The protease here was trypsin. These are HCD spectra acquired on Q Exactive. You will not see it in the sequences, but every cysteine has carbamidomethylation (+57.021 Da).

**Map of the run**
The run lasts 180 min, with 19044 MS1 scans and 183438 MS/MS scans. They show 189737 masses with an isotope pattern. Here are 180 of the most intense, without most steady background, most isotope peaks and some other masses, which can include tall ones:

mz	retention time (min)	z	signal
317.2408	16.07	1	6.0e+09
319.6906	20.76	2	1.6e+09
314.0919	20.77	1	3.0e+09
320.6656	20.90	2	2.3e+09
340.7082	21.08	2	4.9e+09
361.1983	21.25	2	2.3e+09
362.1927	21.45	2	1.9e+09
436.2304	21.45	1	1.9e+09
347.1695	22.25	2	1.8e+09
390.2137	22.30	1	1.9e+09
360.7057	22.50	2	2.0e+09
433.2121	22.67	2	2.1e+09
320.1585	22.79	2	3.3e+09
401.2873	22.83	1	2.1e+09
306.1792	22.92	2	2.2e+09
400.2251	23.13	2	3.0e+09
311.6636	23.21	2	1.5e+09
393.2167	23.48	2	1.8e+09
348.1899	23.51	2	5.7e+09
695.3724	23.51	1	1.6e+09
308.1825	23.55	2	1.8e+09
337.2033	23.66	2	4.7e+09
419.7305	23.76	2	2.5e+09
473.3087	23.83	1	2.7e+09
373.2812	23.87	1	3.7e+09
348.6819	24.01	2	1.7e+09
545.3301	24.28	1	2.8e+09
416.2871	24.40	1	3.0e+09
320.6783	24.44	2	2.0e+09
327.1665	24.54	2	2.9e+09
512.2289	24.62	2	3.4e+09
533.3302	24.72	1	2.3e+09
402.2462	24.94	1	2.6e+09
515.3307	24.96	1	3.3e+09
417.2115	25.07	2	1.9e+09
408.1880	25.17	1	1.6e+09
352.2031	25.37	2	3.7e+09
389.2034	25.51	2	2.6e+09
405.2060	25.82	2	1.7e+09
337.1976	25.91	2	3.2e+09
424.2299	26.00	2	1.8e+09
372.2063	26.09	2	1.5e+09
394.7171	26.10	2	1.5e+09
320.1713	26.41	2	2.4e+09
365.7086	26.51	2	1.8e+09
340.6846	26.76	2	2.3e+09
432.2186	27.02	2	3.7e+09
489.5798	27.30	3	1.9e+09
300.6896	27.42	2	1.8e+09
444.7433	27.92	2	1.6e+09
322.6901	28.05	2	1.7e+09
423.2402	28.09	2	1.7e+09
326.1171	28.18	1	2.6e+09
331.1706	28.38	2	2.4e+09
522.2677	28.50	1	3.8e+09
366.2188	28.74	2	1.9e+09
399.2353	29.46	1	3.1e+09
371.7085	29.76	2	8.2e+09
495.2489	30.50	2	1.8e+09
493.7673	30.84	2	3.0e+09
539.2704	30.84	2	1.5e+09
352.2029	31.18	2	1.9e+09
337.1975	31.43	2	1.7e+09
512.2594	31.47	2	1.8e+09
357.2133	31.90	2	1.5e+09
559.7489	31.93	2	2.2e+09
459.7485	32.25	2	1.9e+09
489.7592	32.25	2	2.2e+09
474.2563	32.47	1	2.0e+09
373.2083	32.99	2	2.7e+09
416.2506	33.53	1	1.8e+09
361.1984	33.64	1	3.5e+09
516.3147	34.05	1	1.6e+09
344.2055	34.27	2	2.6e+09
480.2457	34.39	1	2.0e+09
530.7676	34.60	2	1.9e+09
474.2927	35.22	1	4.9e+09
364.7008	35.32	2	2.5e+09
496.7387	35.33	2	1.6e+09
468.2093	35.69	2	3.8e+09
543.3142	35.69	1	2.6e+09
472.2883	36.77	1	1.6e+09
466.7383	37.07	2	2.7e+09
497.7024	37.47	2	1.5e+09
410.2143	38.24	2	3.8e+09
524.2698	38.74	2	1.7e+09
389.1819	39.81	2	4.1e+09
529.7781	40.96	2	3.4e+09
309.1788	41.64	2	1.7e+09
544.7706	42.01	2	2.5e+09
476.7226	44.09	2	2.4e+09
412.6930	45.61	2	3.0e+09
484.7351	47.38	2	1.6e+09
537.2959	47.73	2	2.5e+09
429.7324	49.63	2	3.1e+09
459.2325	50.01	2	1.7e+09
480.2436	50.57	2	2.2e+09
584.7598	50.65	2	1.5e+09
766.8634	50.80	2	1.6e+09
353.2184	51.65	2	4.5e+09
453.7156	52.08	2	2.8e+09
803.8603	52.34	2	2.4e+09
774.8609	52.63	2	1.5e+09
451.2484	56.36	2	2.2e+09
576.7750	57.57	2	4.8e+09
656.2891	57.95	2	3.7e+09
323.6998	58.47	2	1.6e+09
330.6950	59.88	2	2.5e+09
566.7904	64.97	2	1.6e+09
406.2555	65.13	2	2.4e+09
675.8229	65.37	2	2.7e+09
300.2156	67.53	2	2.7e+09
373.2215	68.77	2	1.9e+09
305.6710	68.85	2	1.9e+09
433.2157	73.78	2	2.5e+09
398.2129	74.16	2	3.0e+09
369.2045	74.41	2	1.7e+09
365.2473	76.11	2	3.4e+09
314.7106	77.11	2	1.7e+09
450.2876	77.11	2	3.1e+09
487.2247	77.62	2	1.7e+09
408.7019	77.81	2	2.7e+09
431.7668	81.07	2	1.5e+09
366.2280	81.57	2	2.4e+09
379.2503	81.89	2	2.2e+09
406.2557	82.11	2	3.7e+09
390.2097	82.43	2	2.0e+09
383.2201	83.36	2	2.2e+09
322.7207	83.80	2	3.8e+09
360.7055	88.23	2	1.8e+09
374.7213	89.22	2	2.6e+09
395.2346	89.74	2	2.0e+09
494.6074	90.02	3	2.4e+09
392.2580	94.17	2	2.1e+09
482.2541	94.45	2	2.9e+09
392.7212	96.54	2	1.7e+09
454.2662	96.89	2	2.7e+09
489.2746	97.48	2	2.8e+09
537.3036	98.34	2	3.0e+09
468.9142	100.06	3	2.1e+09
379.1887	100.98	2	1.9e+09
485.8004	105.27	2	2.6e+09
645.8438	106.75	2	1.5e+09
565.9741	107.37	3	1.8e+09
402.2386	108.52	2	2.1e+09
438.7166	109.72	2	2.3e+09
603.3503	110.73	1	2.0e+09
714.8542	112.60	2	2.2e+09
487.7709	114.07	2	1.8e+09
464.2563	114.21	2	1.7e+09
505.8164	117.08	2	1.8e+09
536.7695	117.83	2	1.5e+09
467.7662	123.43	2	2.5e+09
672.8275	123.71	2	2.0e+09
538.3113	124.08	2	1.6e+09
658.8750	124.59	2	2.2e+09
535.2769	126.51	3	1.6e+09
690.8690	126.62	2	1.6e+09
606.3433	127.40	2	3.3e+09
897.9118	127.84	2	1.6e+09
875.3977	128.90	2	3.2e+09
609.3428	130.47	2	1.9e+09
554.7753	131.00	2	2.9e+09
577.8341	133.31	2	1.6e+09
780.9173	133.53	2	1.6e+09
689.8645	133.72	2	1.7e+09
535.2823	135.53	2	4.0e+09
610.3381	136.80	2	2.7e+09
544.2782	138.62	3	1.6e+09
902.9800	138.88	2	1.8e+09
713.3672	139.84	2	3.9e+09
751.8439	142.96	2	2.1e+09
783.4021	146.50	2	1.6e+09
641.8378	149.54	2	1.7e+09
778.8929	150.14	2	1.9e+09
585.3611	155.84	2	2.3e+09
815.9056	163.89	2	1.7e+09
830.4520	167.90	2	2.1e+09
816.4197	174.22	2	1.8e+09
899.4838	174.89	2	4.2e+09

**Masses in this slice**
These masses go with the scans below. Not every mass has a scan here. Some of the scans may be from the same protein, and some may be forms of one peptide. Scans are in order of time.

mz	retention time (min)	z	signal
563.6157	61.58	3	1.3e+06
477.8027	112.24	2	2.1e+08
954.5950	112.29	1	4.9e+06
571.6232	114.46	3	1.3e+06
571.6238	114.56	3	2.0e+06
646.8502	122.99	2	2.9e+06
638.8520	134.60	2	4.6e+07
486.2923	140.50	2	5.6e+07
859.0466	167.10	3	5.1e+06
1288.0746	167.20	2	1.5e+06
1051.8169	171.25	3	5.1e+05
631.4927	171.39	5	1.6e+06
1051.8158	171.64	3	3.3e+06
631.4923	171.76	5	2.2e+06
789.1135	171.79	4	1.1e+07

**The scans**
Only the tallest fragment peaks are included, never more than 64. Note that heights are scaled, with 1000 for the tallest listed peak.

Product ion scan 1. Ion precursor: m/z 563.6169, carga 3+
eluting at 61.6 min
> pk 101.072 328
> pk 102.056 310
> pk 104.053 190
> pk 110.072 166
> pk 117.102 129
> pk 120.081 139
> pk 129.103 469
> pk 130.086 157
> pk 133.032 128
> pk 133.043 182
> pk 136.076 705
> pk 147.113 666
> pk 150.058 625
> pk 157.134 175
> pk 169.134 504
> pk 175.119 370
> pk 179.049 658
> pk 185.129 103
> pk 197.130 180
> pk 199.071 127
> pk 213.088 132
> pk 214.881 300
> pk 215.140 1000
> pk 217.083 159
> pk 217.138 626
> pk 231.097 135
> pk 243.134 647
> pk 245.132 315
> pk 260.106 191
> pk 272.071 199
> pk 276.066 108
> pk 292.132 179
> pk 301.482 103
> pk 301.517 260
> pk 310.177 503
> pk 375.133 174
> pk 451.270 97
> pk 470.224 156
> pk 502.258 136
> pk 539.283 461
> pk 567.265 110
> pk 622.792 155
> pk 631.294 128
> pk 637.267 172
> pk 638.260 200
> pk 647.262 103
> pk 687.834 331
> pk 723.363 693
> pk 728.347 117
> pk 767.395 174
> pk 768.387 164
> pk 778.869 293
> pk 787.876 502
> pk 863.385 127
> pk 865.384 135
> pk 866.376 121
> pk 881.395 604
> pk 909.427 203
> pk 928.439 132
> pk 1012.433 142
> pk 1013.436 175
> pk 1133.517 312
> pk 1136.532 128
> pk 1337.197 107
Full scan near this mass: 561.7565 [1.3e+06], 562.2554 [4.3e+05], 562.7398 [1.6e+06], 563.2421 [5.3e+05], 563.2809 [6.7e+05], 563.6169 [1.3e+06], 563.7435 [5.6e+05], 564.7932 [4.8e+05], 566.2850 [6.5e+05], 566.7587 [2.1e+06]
Peptide: IEALQSHENEQVYK picked at isotope +1 - 99%
What each peak is: [(101.07, "immonium Q"), (102.06, "immonium E"), (110.07, "immonium H"), (129.10, "y1-H2O"), (130.09, "y1-NH3"), (136.08, "immonium Y"), (147.11, "y1"), (215.14, "a2"), (243.13, "b2"), (310.18, "y2"), (567.27, "y9^2+"), (631.29, "y10^2+"), (687.83, "y11^2+"), (723.36, "y12^2+"), (778.87, "y13-H2O^2+"), (787.88, "y13^2+"), (909.43, "y7"), (1133.52, "y9")]

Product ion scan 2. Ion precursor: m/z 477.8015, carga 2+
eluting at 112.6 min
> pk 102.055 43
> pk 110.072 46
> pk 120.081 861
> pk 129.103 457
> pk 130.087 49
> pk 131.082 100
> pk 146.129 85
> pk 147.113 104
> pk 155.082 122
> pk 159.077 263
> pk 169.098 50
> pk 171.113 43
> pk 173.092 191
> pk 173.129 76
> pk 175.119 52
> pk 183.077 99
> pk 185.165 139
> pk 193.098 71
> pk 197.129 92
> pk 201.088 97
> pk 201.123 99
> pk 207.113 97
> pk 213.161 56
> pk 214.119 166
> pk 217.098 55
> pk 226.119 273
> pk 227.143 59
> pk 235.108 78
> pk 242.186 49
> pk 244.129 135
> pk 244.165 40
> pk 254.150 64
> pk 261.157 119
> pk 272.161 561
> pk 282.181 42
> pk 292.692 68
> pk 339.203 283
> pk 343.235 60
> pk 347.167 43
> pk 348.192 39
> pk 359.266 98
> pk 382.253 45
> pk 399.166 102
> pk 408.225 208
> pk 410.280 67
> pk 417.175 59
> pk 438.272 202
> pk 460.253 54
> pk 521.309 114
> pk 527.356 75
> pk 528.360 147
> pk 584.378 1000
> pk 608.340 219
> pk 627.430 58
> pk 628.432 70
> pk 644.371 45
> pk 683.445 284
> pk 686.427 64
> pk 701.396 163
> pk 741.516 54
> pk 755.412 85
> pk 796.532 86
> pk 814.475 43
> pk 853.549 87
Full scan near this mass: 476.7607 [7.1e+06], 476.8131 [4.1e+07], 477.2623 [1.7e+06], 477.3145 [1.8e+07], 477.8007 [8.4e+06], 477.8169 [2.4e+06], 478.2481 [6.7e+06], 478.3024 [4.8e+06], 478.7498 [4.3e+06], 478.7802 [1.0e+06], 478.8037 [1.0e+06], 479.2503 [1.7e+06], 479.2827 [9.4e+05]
Peptide: TGLVPQLVK - 99%
What each peak is: [(129.10, "y1-H2O"), (130.09, "y1-NH3"), (131.08, "a2"), (147.11, "y1"), (159.08, "b2"), (244.17, "y4^2+"), (254.15, "b3-H2O"), (272.16, "b3"), (292.69, "y5^2+"), (339.20, "int. PQL"), (359.27, "y3"), (438.27, "int. LVPQ"), (584.38, "y5"), (683.45, "y6"), (796.53, "y7"), (853.55, "y8")]

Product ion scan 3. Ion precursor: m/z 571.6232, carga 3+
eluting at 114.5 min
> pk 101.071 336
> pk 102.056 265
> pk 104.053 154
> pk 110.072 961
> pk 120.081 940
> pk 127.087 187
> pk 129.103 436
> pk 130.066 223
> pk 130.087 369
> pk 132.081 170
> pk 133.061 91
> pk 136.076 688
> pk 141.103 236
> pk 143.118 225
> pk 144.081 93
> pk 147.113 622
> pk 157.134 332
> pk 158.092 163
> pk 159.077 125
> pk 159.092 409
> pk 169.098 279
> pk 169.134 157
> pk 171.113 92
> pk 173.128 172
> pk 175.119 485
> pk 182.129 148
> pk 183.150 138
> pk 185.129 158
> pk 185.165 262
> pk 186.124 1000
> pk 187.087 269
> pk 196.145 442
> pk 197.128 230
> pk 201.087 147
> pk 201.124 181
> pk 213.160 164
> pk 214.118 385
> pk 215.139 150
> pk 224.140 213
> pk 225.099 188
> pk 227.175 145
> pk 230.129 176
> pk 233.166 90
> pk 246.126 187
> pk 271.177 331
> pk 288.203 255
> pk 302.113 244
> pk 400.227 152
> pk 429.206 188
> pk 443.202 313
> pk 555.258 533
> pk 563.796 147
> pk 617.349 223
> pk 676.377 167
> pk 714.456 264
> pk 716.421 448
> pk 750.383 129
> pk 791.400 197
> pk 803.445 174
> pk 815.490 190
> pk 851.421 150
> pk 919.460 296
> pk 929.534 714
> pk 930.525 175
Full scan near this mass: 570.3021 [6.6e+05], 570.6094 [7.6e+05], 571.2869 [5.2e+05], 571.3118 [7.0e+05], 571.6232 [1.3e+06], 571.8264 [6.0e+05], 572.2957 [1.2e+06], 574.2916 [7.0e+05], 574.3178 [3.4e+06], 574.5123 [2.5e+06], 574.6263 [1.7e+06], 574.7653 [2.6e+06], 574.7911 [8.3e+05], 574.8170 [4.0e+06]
Peptide: SNQVSAHWSVEEIVK - 90%
What each peak is: [(101.07, "immonium Q"), (102.06, "immonium E"), (110.07, "immonium H"), (129.10, "y1-H2O"), (130.09, "y1-NH3"), (147.11, "y1"), (159.09, "immonium W"), (429.21, "b4"), (563.80, "y9^2+"), (617.35, "y5"), (716.42, "y6"), (803.45, "y7")]

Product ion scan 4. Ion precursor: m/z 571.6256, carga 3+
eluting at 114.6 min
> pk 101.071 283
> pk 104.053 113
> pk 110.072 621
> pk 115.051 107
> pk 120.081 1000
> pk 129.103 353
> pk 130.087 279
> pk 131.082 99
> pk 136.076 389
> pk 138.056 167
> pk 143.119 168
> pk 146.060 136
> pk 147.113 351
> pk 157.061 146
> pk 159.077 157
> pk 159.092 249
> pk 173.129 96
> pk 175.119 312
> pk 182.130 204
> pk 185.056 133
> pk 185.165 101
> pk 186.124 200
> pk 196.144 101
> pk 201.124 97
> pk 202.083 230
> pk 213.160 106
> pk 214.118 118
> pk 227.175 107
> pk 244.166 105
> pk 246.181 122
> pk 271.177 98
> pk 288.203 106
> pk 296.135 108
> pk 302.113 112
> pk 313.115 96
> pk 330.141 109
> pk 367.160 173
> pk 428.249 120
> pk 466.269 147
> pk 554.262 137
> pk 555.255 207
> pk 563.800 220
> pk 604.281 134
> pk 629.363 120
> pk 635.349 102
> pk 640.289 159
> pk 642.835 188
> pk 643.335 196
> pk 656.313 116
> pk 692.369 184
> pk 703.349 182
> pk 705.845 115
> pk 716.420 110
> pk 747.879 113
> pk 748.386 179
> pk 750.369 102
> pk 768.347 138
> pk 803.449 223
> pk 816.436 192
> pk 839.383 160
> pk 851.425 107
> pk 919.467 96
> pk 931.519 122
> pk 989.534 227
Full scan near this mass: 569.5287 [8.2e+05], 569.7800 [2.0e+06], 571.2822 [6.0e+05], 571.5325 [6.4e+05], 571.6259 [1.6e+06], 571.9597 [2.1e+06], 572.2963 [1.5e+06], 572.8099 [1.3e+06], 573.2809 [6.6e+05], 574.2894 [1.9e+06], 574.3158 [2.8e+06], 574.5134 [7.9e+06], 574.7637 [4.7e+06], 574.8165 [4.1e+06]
The same precursor as scan 3 and at about the same time. The peaks in common include scan 3's y1, y6, y7 and y9^2+.
Peptide: SNQVSAHWSVEEIVK - 99%
What each peak is: [(101.07, "immonium Q"), (110.07, "immonium H"), (129.10, "y1-H2O"), (130.09, "y1-NH3"), (147.11, "y1"), (159.09, "immonium W"), (185.06, "b2-NH3"), (202.08, "b2"), (246.18, "y2"), (296.14, "int. SAH"), (313.12, "b3-NH3"), (330.14, "b3"), (563.80, "y9^2+"), (604.28, "b11-H2O^2+"), (642.84, "y11^2+"), (643.34, "y11^2+ isotope"), (692.37, "y12^2+"), (716.42, "y6"), (747.88, "y13-NH3^2+"), (748.39, "y13-NH3^2+ isotope"), (803.45, "y7"), (989.53, "y8")]

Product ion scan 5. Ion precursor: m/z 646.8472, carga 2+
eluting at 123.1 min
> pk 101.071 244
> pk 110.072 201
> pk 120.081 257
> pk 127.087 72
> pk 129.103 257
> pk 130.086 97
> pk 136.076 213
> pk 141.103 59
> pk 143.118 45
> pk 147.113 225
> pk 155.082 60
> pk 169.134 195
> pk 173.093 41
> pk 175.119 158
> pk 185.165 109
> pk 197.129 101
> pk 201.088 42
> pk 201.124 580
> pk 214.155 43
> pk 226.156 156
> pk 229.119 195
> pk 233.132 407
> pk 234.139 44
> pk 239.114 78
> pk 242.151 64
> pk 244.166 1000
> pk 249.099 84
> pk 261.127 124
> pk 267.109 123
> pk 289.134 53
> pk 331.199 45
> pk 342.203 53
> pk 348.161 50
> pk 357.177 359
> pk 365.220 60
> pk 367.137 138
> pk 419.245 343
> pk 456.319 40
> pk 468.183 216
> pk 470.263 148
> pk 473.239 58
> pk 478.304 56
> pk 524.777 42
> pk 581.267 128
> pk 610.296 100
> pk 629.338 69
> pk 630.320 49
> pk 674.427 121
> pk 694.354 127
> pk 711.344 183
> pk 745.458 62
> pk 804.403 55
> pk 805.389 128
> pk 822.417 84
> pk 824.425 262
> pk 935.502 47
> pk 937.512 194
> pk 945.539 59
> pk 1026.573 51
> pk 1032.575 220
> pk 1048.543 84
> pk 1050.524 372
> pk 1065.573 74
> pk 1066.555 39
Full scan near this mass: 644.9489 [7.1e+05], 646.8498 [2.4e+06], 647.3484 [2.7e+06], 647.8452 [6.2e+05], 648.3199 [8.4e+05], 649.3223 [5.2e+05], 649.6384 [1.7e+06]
Peptide: M[Oxidation]ISAEAPVLFAK - 95%
What each peak is: [(120.08, "immonium F"), (129.10, "y1-H2O"), (130.09, "y1-NH3"), (147.11, "y1"), (197.13, "b2-CH4SO"), (201.12, "y2-NH3"), (233.13, "a2"), (261.13, "b2"), (348.16, "b3"), (365.22, "y3"), (478.30, "y4"), (674.43, "y6"), (745.46, "y7"), (945.54, "y9"), (1032.58, "y10")]

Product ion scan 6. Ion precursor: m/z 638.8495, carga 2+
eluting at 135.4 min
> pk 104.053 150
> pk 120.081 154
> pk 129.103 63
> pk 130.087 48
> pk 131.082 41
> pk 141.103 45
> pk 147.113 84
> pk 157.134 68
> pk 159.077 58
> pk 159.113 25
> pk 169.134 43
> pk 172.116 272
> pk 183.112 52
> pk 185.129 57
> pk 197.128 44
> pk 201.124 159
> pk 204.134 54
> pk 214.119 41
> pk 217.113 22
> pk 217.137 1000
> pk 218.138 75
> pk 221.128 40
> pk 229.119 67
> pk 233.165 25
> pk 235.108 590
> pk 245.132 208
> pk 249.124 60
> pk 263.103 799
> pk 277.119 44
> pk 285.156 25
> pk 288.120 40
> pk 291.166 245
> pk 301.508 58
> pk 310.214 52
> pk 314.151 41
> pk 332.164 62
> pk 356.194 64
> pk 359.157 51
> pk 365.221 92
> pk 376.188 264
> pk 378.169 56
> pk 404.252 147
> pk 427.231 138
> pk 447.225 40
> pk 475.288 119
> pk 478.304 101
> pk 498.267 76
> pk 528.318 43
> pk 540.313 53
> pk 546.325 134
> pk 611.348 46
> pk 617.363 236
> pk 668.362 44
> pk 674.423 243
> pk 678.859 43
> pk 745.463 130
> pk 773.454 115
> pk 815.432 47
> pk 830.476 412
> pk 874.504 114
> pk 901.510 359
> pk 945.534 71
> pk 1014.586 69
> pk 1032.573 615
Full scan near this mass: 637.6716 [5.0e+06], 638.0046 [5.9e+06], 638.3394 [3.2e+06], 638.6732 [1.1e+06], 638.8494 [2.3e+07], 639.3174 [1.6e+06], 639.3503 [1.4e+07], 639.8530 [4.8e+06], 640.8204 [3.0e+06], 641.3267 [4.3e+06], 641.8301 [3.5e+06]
Relative to scan 5, this peptide measures about 16.00 Da lighter. Shared peaks include that scan's y1, y3, y4, y6, y7, y9 and y10. Shifted by that mass: that scan's b2 to 245.13, b3 to 332.16.
Peptide: MISAEAPVLFAK - 95%
What each peak is: [(104.05, "immonium M"), (120.08, "immonium F"), (129.10, "y1-H2O"), (130.09, "y1-NH3"), (147.11, "y1"), (201.12, "y2-NH3"), (217.14, "a2"), (245.13, "b2"), (288.12, "int. SAE"), (310.21, "int. PVL"), (314.15, "b3-H2O"), (332.16, "b3"), (359.16, "int. SAEA"), (365.22, "y3"), (478.30, "y4"), (528.32, "int. PVLFA"), (674.42, "y6"), (745.46, "y7"), (874.50, "y8"), (945.53, "y9"), (1032.57, "y10")]

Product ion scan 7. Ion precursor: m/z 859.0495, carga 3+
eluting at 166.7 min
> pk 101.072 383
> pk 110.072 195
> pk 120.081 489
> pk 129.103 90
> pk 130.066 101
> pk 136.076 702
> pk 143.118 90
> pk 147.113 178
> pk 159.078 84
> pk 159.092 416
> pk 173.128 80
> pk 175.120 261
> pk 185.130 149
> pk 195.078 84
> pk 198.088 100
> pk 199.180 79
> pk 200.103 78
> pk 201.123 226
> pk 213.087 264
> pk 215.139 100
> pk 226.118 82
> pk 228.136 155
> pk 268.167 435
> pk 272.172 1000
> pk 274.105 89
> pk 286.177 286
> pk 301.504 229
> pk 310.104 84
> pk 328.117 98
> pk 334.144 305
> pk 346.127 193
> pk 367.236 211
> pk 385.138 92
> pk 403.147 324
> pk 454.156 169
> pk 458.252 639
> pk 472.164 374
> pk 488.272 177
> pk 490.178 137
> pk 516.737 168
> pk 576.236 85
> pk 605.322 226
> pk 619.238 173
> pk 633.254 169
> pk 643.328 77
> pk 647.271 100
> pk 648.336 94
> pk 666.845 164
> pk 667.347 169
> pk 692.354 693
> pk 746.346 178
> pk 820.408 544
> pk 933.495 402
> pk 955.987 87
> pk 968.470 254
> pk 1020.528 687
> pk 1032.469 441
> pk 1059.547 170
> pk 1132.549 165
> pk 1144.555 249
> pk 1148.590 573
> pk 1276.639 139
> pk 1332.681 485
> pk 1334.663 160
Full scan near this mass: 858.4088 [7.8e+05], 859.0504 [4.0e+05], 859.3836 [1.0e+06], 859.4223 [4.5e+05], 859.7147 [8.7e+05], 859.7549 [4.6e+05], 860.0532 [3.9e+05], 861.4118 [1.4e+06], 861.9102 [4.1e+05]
Peptide: [Acetyl]-STDGSFGTGSSSDAQQSLQSFWPR - 99%
What each peak is: [(101.07, "immonium Q"), (120.08, "immonium F"), (159.08, "int. GT"), (159.09, "immonium W"), (173.13, "int. SL-CO"), (175.12, "y1"), (200.10, "int. AQ"), (201.12, "int. SL"), (213.09, "b2-H2O"), (272.17, "y2"), (274.11, "int. TDG"), (328.12, "b3-H2O"), (346.13, "b3"), (385.14, "b4-H2O"), (403.15, "b4"), (458.25, "y3"), (472.16, "b5-H2O"), (490.18, "b5"), (605.32, "y4"), (619.24, "b6-H2O"), (692.35, "y5"), (820.41, "y6"), (933.50, "y7"), (1020.53, "y8"), (1148.59, "y9"), (1276.64, "y10")]

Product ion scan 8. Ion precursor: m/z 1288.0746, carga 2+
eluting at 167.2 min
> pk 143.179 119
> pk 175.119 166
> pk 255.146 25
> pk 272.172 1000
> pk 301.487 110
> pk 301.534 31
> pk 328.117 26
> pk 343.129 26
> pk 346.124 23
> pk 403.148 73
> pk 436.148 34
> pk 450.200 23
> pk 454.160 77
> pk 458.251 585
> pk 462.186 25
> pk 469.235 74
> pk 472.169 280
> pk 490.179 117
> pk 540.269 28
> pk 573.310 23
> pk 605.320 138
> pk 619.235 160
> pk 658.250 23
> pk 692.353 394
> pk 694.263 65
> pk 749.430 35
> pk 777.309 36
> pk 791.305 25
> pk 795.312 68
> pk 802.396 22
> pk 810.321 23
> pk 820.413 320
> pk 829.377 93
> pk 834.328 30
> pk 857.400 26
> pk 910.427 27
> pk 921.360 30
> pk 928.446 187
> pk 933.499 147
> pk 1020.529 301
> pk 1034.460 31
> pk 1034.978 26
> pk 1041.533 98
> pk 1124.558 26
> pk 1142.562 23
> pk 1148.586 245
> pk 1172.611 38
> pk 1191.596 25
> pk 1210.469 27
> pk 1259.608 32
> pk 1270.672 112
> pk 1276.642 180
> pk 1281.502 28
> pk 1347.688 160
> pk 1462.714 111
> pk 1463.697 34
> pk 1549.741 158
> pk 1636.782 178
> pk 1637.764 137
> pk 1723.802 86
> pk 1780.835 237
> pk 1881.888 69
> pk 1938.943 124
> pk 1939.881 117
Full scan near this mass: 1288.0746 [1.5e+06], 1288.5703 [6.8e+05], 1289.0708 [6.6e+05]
The same neutral mass as scan 7, in a different charge state and at about the same time. Recurring here: scan 7's y3, y4, y5, y6, y7, y8, y9 and y10.
Peptide: [Acetyl]-STDGSFGTGSSSDAQQSLQSFWPR - 99%
What each peak is: [(175.12, "y1"), (255.15, "y2-NH3"), (272.17, "y2"), (328.12, "b3-H2O"), (346.12, "b3"), (403.15, "b4"), (458.25, "y3"), (462.19, "a5"), (472.17, "b5-H2O"), (490.18, "b5"), (605.32, "y4"), (619.24, "b6-H2O"), (692.35, "y5"), (694.26, "b7"), (777.31, "b8-H2O"), (795.31, "b8"), (802.40, "y6-H2O"), (820.41, "y6"), (834.33, "b9-H2O"), (921.36, "b10-H2O"), (933.50, "y7"), (1020.53, "y8"), (1034.98, "y19-NH3^2+"), (1148.59, "y9"), (1210.47, "b13-H2O"), (1259.61, "y10-NH3"), (1276.64, "y10"), (1281.50, "b14-H2O"), (1347.69, "y11"), (1462.71, "y12"), (1549.74, "y13"), (1636.78, "y14"), (1723.80, "y15"), (1780.84, "y16"), (1881.89, "y17")]

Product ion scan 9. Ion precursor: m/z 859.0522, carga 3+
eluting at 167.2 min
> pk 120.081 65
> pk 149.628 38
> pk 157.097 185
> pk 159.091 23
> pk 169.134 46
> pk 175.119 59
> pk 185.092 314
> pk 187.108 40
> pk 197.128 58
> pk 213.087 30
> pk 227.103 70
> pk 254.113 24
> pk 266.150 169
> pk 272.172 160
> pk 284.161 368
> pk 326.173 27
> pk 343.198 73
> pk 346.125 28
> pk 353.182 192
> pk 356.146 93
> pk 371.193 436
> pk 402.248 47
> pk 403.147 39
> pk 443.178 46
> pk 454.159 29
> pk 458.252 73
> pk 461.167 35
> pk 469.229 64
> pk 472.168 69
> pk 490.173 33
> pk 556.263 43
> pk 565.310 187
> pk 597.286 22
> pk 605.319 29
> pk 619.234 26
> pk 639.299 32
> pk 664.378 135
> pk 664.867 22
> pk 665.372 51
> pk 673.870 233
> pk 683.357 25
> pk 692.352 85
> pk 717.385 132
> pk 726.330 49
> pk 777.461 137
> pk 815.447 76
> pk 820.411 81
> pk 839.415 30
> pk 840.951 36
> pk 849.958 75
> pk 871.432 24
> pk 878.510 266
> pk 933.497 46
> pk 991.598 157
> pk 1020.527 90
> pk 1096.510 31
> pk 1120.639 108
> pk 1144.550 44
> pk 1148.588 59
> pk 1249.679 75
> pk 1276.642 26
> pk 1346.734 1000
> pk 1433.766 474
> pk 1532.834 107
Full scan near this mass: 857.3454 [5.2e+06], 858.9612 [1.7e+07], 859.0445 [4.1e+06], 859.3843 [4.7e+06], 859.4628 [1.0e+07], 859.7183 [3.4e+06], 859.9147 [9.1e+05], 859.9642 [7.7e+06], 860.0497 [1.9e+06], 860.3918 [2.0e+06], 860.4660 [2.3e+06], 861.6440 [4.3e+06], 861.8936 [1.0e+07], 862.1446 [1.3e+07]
Same neutral mass as scan 8, at another charge and at about the same time. The peaks in common include scan 8's y3, y4, y5, y6, y7, y8, y9 and y10.
Peptide: [Acetyl]-STDGSFGTGSSSDAQQSLQSFWPR - 90%
What each peak is: [(120.08, "immonium F"), (159.09, "immonium W"), (175.12, "y1"), (213.09, "b2-H2O"), (272.17, "y2"), (346.13, "b3"), (403.15, "b4"), (458.25, "y3"), (472.17, "b5-H2O"), (490.17, "b5"), (605.32, "y4"), (619.23, "b6-H2O"), (692.35, "y5"), (820.41, "y6"), (933.50, "y7"), (1020.53, "y8"), (1148.59, "y9"), (1276.64, "y10")]
Looks chimeric with: SPVSPEELTLVYNLR, charge 2, m/z 858.96; its peaks: b2 185.09, b3 284.16, b4 371.19, y3 402.25, y4 565.31, b6 597.29, y5 664.38, b7 726.33, y6 777.46, b8 839.42, y7 878.51, y8 991.60, y9 1120.64, y10 1249.68, y11 1346.73, y12 1433.77, y13 1532.83

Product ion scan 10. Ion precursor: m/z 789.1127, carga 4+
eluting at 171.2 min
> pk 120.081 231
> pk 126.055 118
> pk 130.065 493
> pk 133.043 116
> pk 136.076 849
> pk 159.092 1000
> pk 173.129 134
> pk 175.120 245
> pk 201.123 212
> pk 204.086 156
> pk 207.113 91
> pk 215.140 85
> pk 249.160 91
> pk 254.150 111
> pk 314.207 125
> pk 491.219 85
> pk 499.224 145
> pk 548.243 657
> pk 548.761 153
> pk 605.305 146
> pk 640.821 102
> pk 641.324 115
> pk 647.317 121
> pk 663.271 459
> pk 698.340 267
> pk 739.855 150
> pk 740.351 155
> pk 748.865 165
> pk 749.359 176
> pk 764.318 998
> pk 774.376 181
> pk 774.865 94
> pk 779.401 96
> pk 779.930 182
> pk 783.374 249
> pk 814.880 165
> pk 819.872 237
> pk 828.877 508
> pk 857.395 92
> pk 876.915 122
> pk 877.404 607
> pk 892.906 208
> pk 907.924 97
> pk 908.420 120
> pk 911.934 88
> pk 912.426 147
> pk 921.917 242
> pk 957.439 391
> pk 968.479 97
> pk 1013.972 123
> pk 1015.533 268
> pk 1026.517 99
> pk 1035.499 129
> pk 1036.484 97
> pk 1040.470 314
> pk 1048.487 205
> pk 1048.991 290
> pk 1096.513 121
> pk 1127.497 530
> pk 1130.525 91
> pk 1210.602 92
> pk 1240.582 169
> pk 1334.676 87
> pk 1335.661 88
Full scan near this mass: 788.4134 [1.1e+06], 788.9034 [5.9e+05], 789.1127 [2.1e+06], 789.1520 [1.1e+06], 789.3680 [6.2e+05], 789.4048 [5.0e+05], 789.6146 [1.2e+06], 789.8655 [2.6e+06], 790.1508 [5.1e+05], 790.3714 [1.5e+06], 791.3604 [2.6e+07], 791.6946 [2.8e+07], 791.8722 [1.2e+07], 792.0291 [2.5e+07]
Peptide: LLHHDDHEVLADTCWALSYLTDGSNDR - 99%
What each peak is: [(133.04, "immonium C(cam)"), (136.08, "immonium Y"), (159.09, "immonium W"), (173.13, "int. LS-CO"), (175.12, "y1"), (201.12, "int. LS"), (215.14, "int. LT"), (491.22, "y4"), (499.22, "b8^2+"), (548.24, "y5"), (548.76, "b9^2+"), (605.31, "b10^2+"), (640.82, "b11^2+"), (641.32, "b11^2+ isotope"), (647.32, "y12-H2O^2+"), (663.27, "y6"), (698.34, "b12^2+"), (739.86, "b13-H2O^2+"), (740.35, "y13-H2O^2+"), (748.87, "b13^2+"), (749.36, "y13^2+"), (764.32, "y7"), (819.87, "b14-H2O^2+"), (828.88, "b14^2+"), (877.40, "y8"), (921.92, "b15^2+"), (957.44, "b16^2+"), (1013.97, "b17^2+"), (1040.47, "y9"), (1048.49, "b18-H2O^2+"), (1048.99, "b18-H2O^2+ isotope"), (1096.51, "b9"), (1127.50, "y10"), (1240.58, "y11")]

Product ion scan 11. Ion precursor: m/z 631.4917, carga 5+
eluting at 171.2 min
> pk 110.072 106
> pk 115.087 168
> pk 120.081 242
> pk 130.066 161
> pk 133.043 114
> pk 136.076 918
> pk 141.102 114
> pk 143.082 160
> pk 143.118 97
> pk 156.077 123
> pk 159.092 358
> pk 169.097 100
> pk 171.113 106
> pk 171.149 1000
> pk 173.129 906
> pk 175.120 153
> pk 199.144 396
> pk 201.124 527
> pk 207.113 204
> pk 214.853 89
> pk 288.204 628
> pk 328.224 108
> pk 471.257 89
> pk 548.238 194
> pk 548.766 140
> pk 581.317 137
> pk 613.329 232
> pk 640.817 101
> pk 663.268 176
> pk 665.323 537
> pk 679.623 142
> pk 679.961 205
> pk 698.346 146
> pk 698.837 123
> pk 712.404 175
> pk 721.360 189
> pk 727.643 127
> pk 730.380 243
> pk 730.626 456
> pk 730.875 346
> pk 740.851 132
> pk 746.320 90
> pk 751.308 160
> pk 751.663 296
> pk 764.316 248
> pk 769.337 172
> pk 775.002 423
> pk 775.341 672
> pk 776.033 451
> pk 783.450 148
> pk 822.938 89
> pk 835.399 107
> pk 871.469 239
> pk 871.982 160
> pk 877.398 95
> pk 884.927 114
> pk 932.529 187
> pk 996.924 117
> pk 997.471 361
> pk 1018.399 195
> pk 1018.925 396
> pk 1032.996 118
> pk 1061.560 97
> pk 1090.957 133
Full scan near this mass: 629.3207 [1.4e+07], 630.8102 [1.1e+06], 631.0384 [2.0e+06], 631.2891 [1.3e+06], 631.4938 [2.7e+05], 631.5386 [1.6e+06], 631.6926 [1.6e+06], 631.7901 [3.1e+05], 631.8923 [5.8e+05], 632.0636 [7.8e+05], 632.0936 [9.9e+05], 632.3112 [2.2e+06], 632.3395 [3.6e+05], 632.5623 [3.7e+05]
Same neutral mass as scan 10, at another charge and at about the same time. Shared peaks include scan 10's b9^2+, b11^2+, b12^2+, y1, y5, y6, y7 and y8.
Peptide: LLHHDDHEVLADTCWALSYLTDGSNDR - 90%
What each peak is: [(110.07, "immonium H"), (133.04, "immonium C(cam)"), (136.08, "immonium Y"), (159.09, "immonium W"), (175.12, "y1"), (548.24, "y5"), (548.77, "b9^2+"), (640.82, "b11^2+"), (663.27, "y6"), (698.35, "b12^2+"), (740.85, "y13-NH3^2+"), (746.32, "y7-H2O"), (764.32, "y7"), (877.40, "y8")]

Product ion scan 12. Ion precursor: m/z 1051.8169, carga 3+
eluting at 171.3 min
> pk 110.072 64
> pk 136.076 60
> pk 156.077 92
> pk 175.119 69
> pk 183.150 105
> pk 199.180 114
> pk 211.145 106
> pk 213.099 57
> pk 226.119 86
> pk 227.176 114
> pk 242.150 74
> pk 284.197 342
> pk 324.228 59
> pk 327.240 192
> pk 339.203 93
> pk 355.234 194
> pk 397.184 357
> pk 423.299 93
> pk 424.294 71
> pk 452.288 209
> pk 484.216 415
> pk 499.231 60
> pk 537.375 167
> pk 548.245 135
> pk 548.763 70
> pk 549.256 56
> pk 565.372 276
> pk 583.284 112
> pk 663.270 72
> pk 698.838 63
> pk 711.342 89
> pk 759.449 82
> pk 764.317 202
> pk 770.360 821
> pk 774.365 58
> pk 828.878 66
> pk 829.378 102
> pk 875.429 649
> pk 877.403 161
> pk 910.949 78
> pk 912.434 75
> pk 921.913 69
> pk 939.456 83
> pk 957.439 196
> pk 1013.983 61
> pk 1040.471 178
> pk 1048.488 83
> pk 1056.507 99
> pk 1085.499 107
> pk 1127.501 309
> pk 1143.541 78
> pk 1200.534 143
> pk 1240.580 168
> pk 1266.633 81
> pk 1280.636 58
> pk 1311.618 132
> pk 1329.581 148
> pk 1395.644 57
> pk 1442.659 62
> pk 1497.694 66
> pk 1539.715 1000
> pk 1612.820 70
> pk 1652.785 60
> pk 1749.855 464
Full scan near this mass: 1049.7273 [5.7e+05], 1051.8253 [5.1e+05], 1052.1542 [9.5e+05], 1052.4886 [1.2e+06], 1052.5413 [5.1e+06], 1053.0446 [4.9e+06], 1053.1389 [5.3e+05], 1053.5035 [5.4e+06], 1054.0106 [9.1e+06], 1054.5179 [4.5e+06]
Same neutral mass as scan 11, at another charge and at about the same time. Recurring here: scan 11's b9^2+, y1, y5, y6, y7 and y8.
Peptide: LLHHDDHEVLADTCWALSYLTDGSNDR - 99%
What each peak is: [(110.07, "immonium H"), (136.08, "immonium Y"), (175.12, "y1"), (199.18, "a2"), (227.18, "b2"), (284.20, "int. VLA"), (499.23, "b8^2+"), (548.25, "y5"), (548.76, "b9^2+"), (663.27, "y6"), (764.32, "y7"), (828.88, "b14^2+"), (829.38, "y14^2+"), (877.40, "y8"), (921.91, "b15^2+"), (957.44, "b16^2+"), (1013.98, "b17^2+"), (1040.47, "y9"), (1048.49, "b18-H2O^2+"), (1127.50, "y10"), (1143.54, "y20^2+"), (1240.58, "y11"), (1280.64, "b11"), (1311.62, "y12"), (1497.69, "y13")]

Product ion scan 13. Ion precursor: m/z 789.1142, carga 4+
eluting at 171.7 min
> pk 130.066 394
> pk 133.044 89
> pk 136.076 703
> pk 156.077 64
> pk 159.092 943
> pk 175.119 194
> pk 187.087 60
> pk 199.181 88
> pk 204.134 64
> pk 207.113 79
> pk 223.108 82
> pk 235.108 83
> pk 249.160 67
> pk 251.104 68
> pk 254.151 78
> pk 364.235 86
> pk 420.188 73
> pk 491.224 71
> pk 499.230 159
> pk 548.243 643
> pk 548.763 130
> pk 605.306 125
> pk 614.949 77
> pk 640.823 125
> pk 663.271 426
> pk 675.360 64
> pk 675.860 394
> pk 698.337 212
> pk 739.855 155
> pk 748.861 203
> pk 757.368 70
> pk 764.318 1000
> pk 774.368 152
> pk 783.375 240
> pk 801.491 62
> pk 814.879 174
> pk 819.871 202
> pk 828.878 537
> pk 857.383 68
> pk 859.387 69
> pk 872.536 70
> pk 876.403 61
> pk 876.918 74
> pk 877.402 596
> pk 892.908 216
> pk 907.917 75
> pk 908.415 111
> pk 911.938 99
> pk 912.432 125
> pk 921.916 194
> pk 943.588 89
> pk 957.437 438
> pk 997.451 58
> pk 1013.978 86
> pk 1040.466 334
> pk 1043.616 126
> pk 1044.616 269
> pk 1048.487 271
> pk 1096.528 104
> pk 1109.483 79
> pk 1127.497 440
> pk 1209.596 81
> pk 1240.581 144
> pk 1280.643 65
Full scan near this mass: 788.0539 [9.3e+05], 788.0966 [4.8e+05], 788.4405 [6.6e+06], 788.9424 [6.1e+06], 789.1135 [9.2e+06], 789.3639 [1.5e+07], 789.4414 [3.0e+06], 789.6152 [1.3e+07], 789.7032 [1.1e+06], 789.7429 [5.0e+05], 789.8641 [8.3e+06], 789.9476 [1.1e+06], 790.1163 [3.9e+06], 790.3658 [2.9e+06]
The same neutral mass as scan 12, in a different charge state and at about the same time. The peaks in common include that scan's y1, y5, y6, y7, y8, y9, y10 and y11.
Peptide: LLHHDDHEVLADTCWALSYLTDGSNDR - 99%
What each peak is: [(133.04, "immonium C(cam)"), (136.08, "immonium Y"), (159.09, "immonium W"), (175.12, "y1"), (199.18, "a2"), (223.11, "int. SY-CO"), (251.10, "int. SY"), (364.24, "b3"), (491.22, "y4"), (499.23, "b8^2+"), (548.24, "y5"), (548.76, "b9^2+"), (605.31, "b10^2+"), (614.95, "b15^3+"), (640.82, "b11^2+"), (663.27, "y6"), (698.34, "b12^2+"), (739.86, "b13-H2O^2+"), (748.86, "b13^2+"), (764.32, "y7"), (819.87, "b14-H2O^2+"), (828.88, "b14^2+"), (859.39, "y8-H2O"), (877.40, "y8"), (921.92, "b15^2+"), (957.44, "b16^2+"), (997.45, "b8"), (1013.98, "b17^2+"), (1040.47, "y9"), (1048.49, "b18-H2O^2+"), (1096.53, "b9"), (1109.48, "y10-H2O"), (1127.50, "y10"), (1209.60, "b10"), (1240.58, "y11"), (1280.64, "b11")]

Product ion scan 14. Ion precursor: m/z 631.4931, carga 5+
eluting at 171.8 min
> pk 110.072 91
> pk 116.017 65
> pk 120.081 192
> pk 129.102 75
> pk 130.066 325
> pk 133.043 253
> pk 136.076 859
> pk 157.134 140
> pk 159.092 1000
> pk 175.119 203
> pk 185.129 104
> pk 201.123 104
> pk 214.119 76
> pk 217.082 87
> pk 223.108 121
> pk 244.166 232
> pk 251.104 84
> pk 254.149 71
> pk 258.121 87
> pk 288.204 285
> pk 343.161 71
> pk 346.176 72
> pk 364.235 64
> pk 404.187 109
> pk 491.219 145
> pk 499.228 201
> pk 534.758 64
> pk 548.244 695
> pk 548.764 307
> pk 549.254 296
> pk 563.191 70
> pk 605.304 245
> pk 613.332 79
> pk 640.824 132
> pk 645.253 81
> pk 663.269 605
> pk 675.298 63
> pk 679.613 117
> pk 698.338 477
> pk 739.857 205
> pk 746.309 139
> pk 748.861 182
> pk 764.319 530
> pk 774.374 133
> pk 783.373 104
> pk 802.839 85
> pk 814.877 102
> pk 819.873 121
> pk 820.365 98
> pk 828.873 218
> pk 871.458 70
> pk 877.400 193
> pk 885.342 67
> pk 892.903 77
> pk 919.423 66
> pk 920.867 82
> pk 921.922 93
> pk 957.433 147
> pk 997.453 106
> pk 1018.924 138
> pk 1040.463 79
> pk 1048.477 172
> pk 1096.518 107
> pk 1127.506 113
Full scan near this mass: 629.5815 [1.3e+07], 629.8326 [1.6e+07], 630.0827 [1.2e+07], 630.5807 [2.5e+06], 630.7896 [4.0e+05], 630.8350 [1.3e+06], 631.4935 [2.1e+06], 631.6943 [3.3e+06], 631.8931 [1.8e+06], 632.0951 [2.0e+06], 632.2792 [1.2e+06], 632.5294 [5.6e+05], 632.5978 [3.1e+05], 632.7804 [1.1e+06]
Same neutral mass as scan 12, at another charge and at about the same time. The peaks in common include scan 12's b16^2+, y1, y5, y6, y7, y8, y9 and y10.
Peptide: LLHHDDHEVLADTCWALSYLTDGSNDR - 99%
What each peak is: [(110.07, "immonium H"), (133.04, "immonium C(cam)"), (136.08, "immonium Y"), (157.13, "int. LA-CO"), (159.09, "immonium W"), (175.12, "y1"), (185.13, "int. LA"), (201.12, "int. LS"), (217.08, "int. DT"), (223.11, "int. SY-CO"), (251.10, "int. SY"), (364.24, "b3"), (404.19, "y3"), (491.22, "y4"), (499.23, "b8^2+"), (548.24, "y5"), (548.76, "b9^2+"), (563.19, "int. DTCW"), (605.30, "b10^2+"), (640.82, "b11^2+"), (645.25, "y6-H2O"), (663.27, "y6"), (698.34, "b12^2+"), (739.86, "b13-H2O^2+"), (746.31, "y7-H2O"), (748.86, "b13^2+"), (764.32, "y7"), (819.87, "b14-H2O^2+"), (820.37, "y14-H2O^2+"), (828.87, "b14^2+"), (877.40, "y8"), (921.92, "b15^2+"), (957.43, "b16^2+"), (997.45, "b8"), (1040.46, "y9"), (1048.48, "b18-H2O^2+"), (1096.52, "b9"), (1127.51, "y10")]

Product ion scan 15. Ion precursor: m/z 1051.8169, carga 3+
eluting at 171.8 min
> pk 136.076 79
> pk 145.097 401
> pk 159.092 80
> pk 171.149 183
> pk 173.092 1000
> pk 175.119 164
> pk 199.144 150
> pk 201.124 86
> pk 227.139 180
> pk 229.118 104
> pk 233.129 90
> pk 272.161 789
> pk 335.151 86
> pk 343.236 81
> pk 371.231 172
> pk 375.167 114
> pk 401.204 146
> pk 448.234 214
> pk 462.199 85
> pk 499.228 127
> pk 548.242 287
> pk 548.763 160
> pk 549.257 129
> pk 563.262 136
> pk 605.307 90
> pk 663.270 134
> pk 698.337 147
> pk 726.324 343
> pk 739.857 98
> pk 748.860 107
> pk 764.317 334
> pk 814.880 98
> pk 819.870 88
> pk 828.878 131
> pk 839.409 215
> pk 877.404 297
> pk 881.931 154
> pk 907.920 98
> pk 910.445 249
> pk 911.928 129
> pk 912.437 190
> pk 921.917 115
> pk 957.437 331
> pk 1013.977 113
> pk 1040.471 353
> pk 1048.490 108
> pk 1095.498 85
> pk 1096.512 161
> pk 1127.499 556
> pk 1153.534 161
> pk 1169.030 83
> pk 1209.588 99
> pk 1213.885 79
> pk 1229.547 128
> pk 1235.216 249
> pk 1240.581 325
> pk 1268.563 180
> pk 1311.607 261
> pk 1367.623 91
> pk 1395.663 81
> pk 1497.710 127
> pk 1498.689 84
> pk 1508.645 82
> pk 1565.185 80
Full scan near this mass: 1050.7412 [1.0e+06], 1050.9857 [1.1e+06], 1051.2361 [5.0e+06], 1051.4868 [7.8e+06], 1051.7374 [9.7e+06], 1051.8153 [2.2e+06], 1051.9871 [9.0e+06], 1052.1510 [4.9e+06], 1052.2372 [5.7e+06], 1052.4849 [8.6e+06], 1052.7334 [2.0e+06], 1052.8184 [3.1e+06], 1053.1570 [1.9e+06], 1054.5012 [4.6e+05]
The same precursor as scan 12. Recurring here: scan 12's y6, y7, y8, y9, y10, y11, y12 and y13.
Peptide: LLHHDDHEVLADTCWALSYLTDGSNDR - 99%
What each peak is: [(136.08, "immonium Y"), (159.09, "immonium W"), (175.12, "y1"), (201.12, "int. LS"), (229.12, "int. EV"), (272.16, "int. ALS"), (401.20, "int. LADT"), (499.23, "b8^2+"), (548.24, "y5"), (548.76, "b9^2+"), (605.31, "b10^2+"), (663.27, "y6"), (698.34, "b12^2+"), (739.86, "b13-H2O^2+"), (748.86, "b13^2+"), (764.32, "y7"), (819.87, "b14-H2O^2+"), (828.88, "b14^2+"), (877.40, "y8"), (921.92, "b15^2+"), (957.44, "b16^2+"), (1013.98, "b17^2+"), (1040.47, "y9"), (1048.49, "b18-H2O^2+"), (1096.51, "b9"), (1127.50, "y10"), (1240.58, "y11"), (1311.61, "y12"), (1395.66, "b12"), (1497.71, "y13")]

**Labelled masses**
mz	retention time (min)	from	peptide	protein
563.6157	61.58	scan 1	IEALQSHENEQVYK picked at isotope +1	Importin subunit alpha (Q5ZMA9)
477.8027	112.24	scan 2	TGLVPQLVK	Importin subunit alpha (Q5ZMA9)
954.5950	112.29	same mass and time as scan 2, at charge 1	TGLVPQLVK	Importin subunit alpha (Q5ZMA9)
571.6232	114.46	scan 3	SNQVSAHWSVEEIVK	Importin subunit alpha (Q5ZMA9)
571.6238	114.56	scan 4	SNQVSAHWSVEEIVK	Importin subunit alpha (Q5ZMA9)
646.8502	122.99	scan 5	M[Oxidation]ISAEAPVLFAK	NFYC (or a close relative)
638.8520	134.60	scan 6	MISAEAPVLFAK	NFYC (or a close relative)
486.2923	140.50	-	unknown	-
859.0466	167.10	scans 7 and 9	[Acetyl]-STDGSFGTGSSSDAQQSLQSFWPR	NFYC
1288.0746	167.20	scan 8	[Acetyl]-STDGSFGTGSSSDAQQSLQSFWPR	NFYC
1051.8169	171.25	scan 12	LLHHDDHEVLADTCWALSYLTDGSNDR	Importin subunit alpha (Q5ZMA9)
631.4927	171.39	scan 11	LLHHDDHEVLADTCWALSYLTDGSNDR	Importin subunit alpha (Q5ZMA9)
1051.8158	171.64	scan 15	LLHHDDHEVLADTCWALSYLTDGSNDR	Importin subunit alpha (Q5ZMA9)
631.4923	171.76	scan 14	LLHHDDHEVLADTCWALSYLTDGSNDR	Importin subunit alpha (Q5ZMA9)
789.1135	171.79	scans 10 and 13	LLHHDDHEVLADTCWALSYLTDGSNDR	Importin subunit alpha (Q5ZMA9)

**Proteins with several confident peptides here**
- Scans 1, 2, 3, 4, 10, 11, 12, 13, 14 and 15: 4 peptides of Importin subunit alpha (RCJMB04_2k18, Q5ZMA9). These scans cover residues 68-82, 258-284, 291-299 and 472-485 of its 528 residues.
- Scans 5, 6, 7, 8 and 9: 2 peptides of Nuclear transcription factor Y subunit gamma (NFYC, A0A8V0YZQ1). These scans cover residues 75-98 and 133-144 of its 400 residues. 1 of the peptides could also come from a close relative.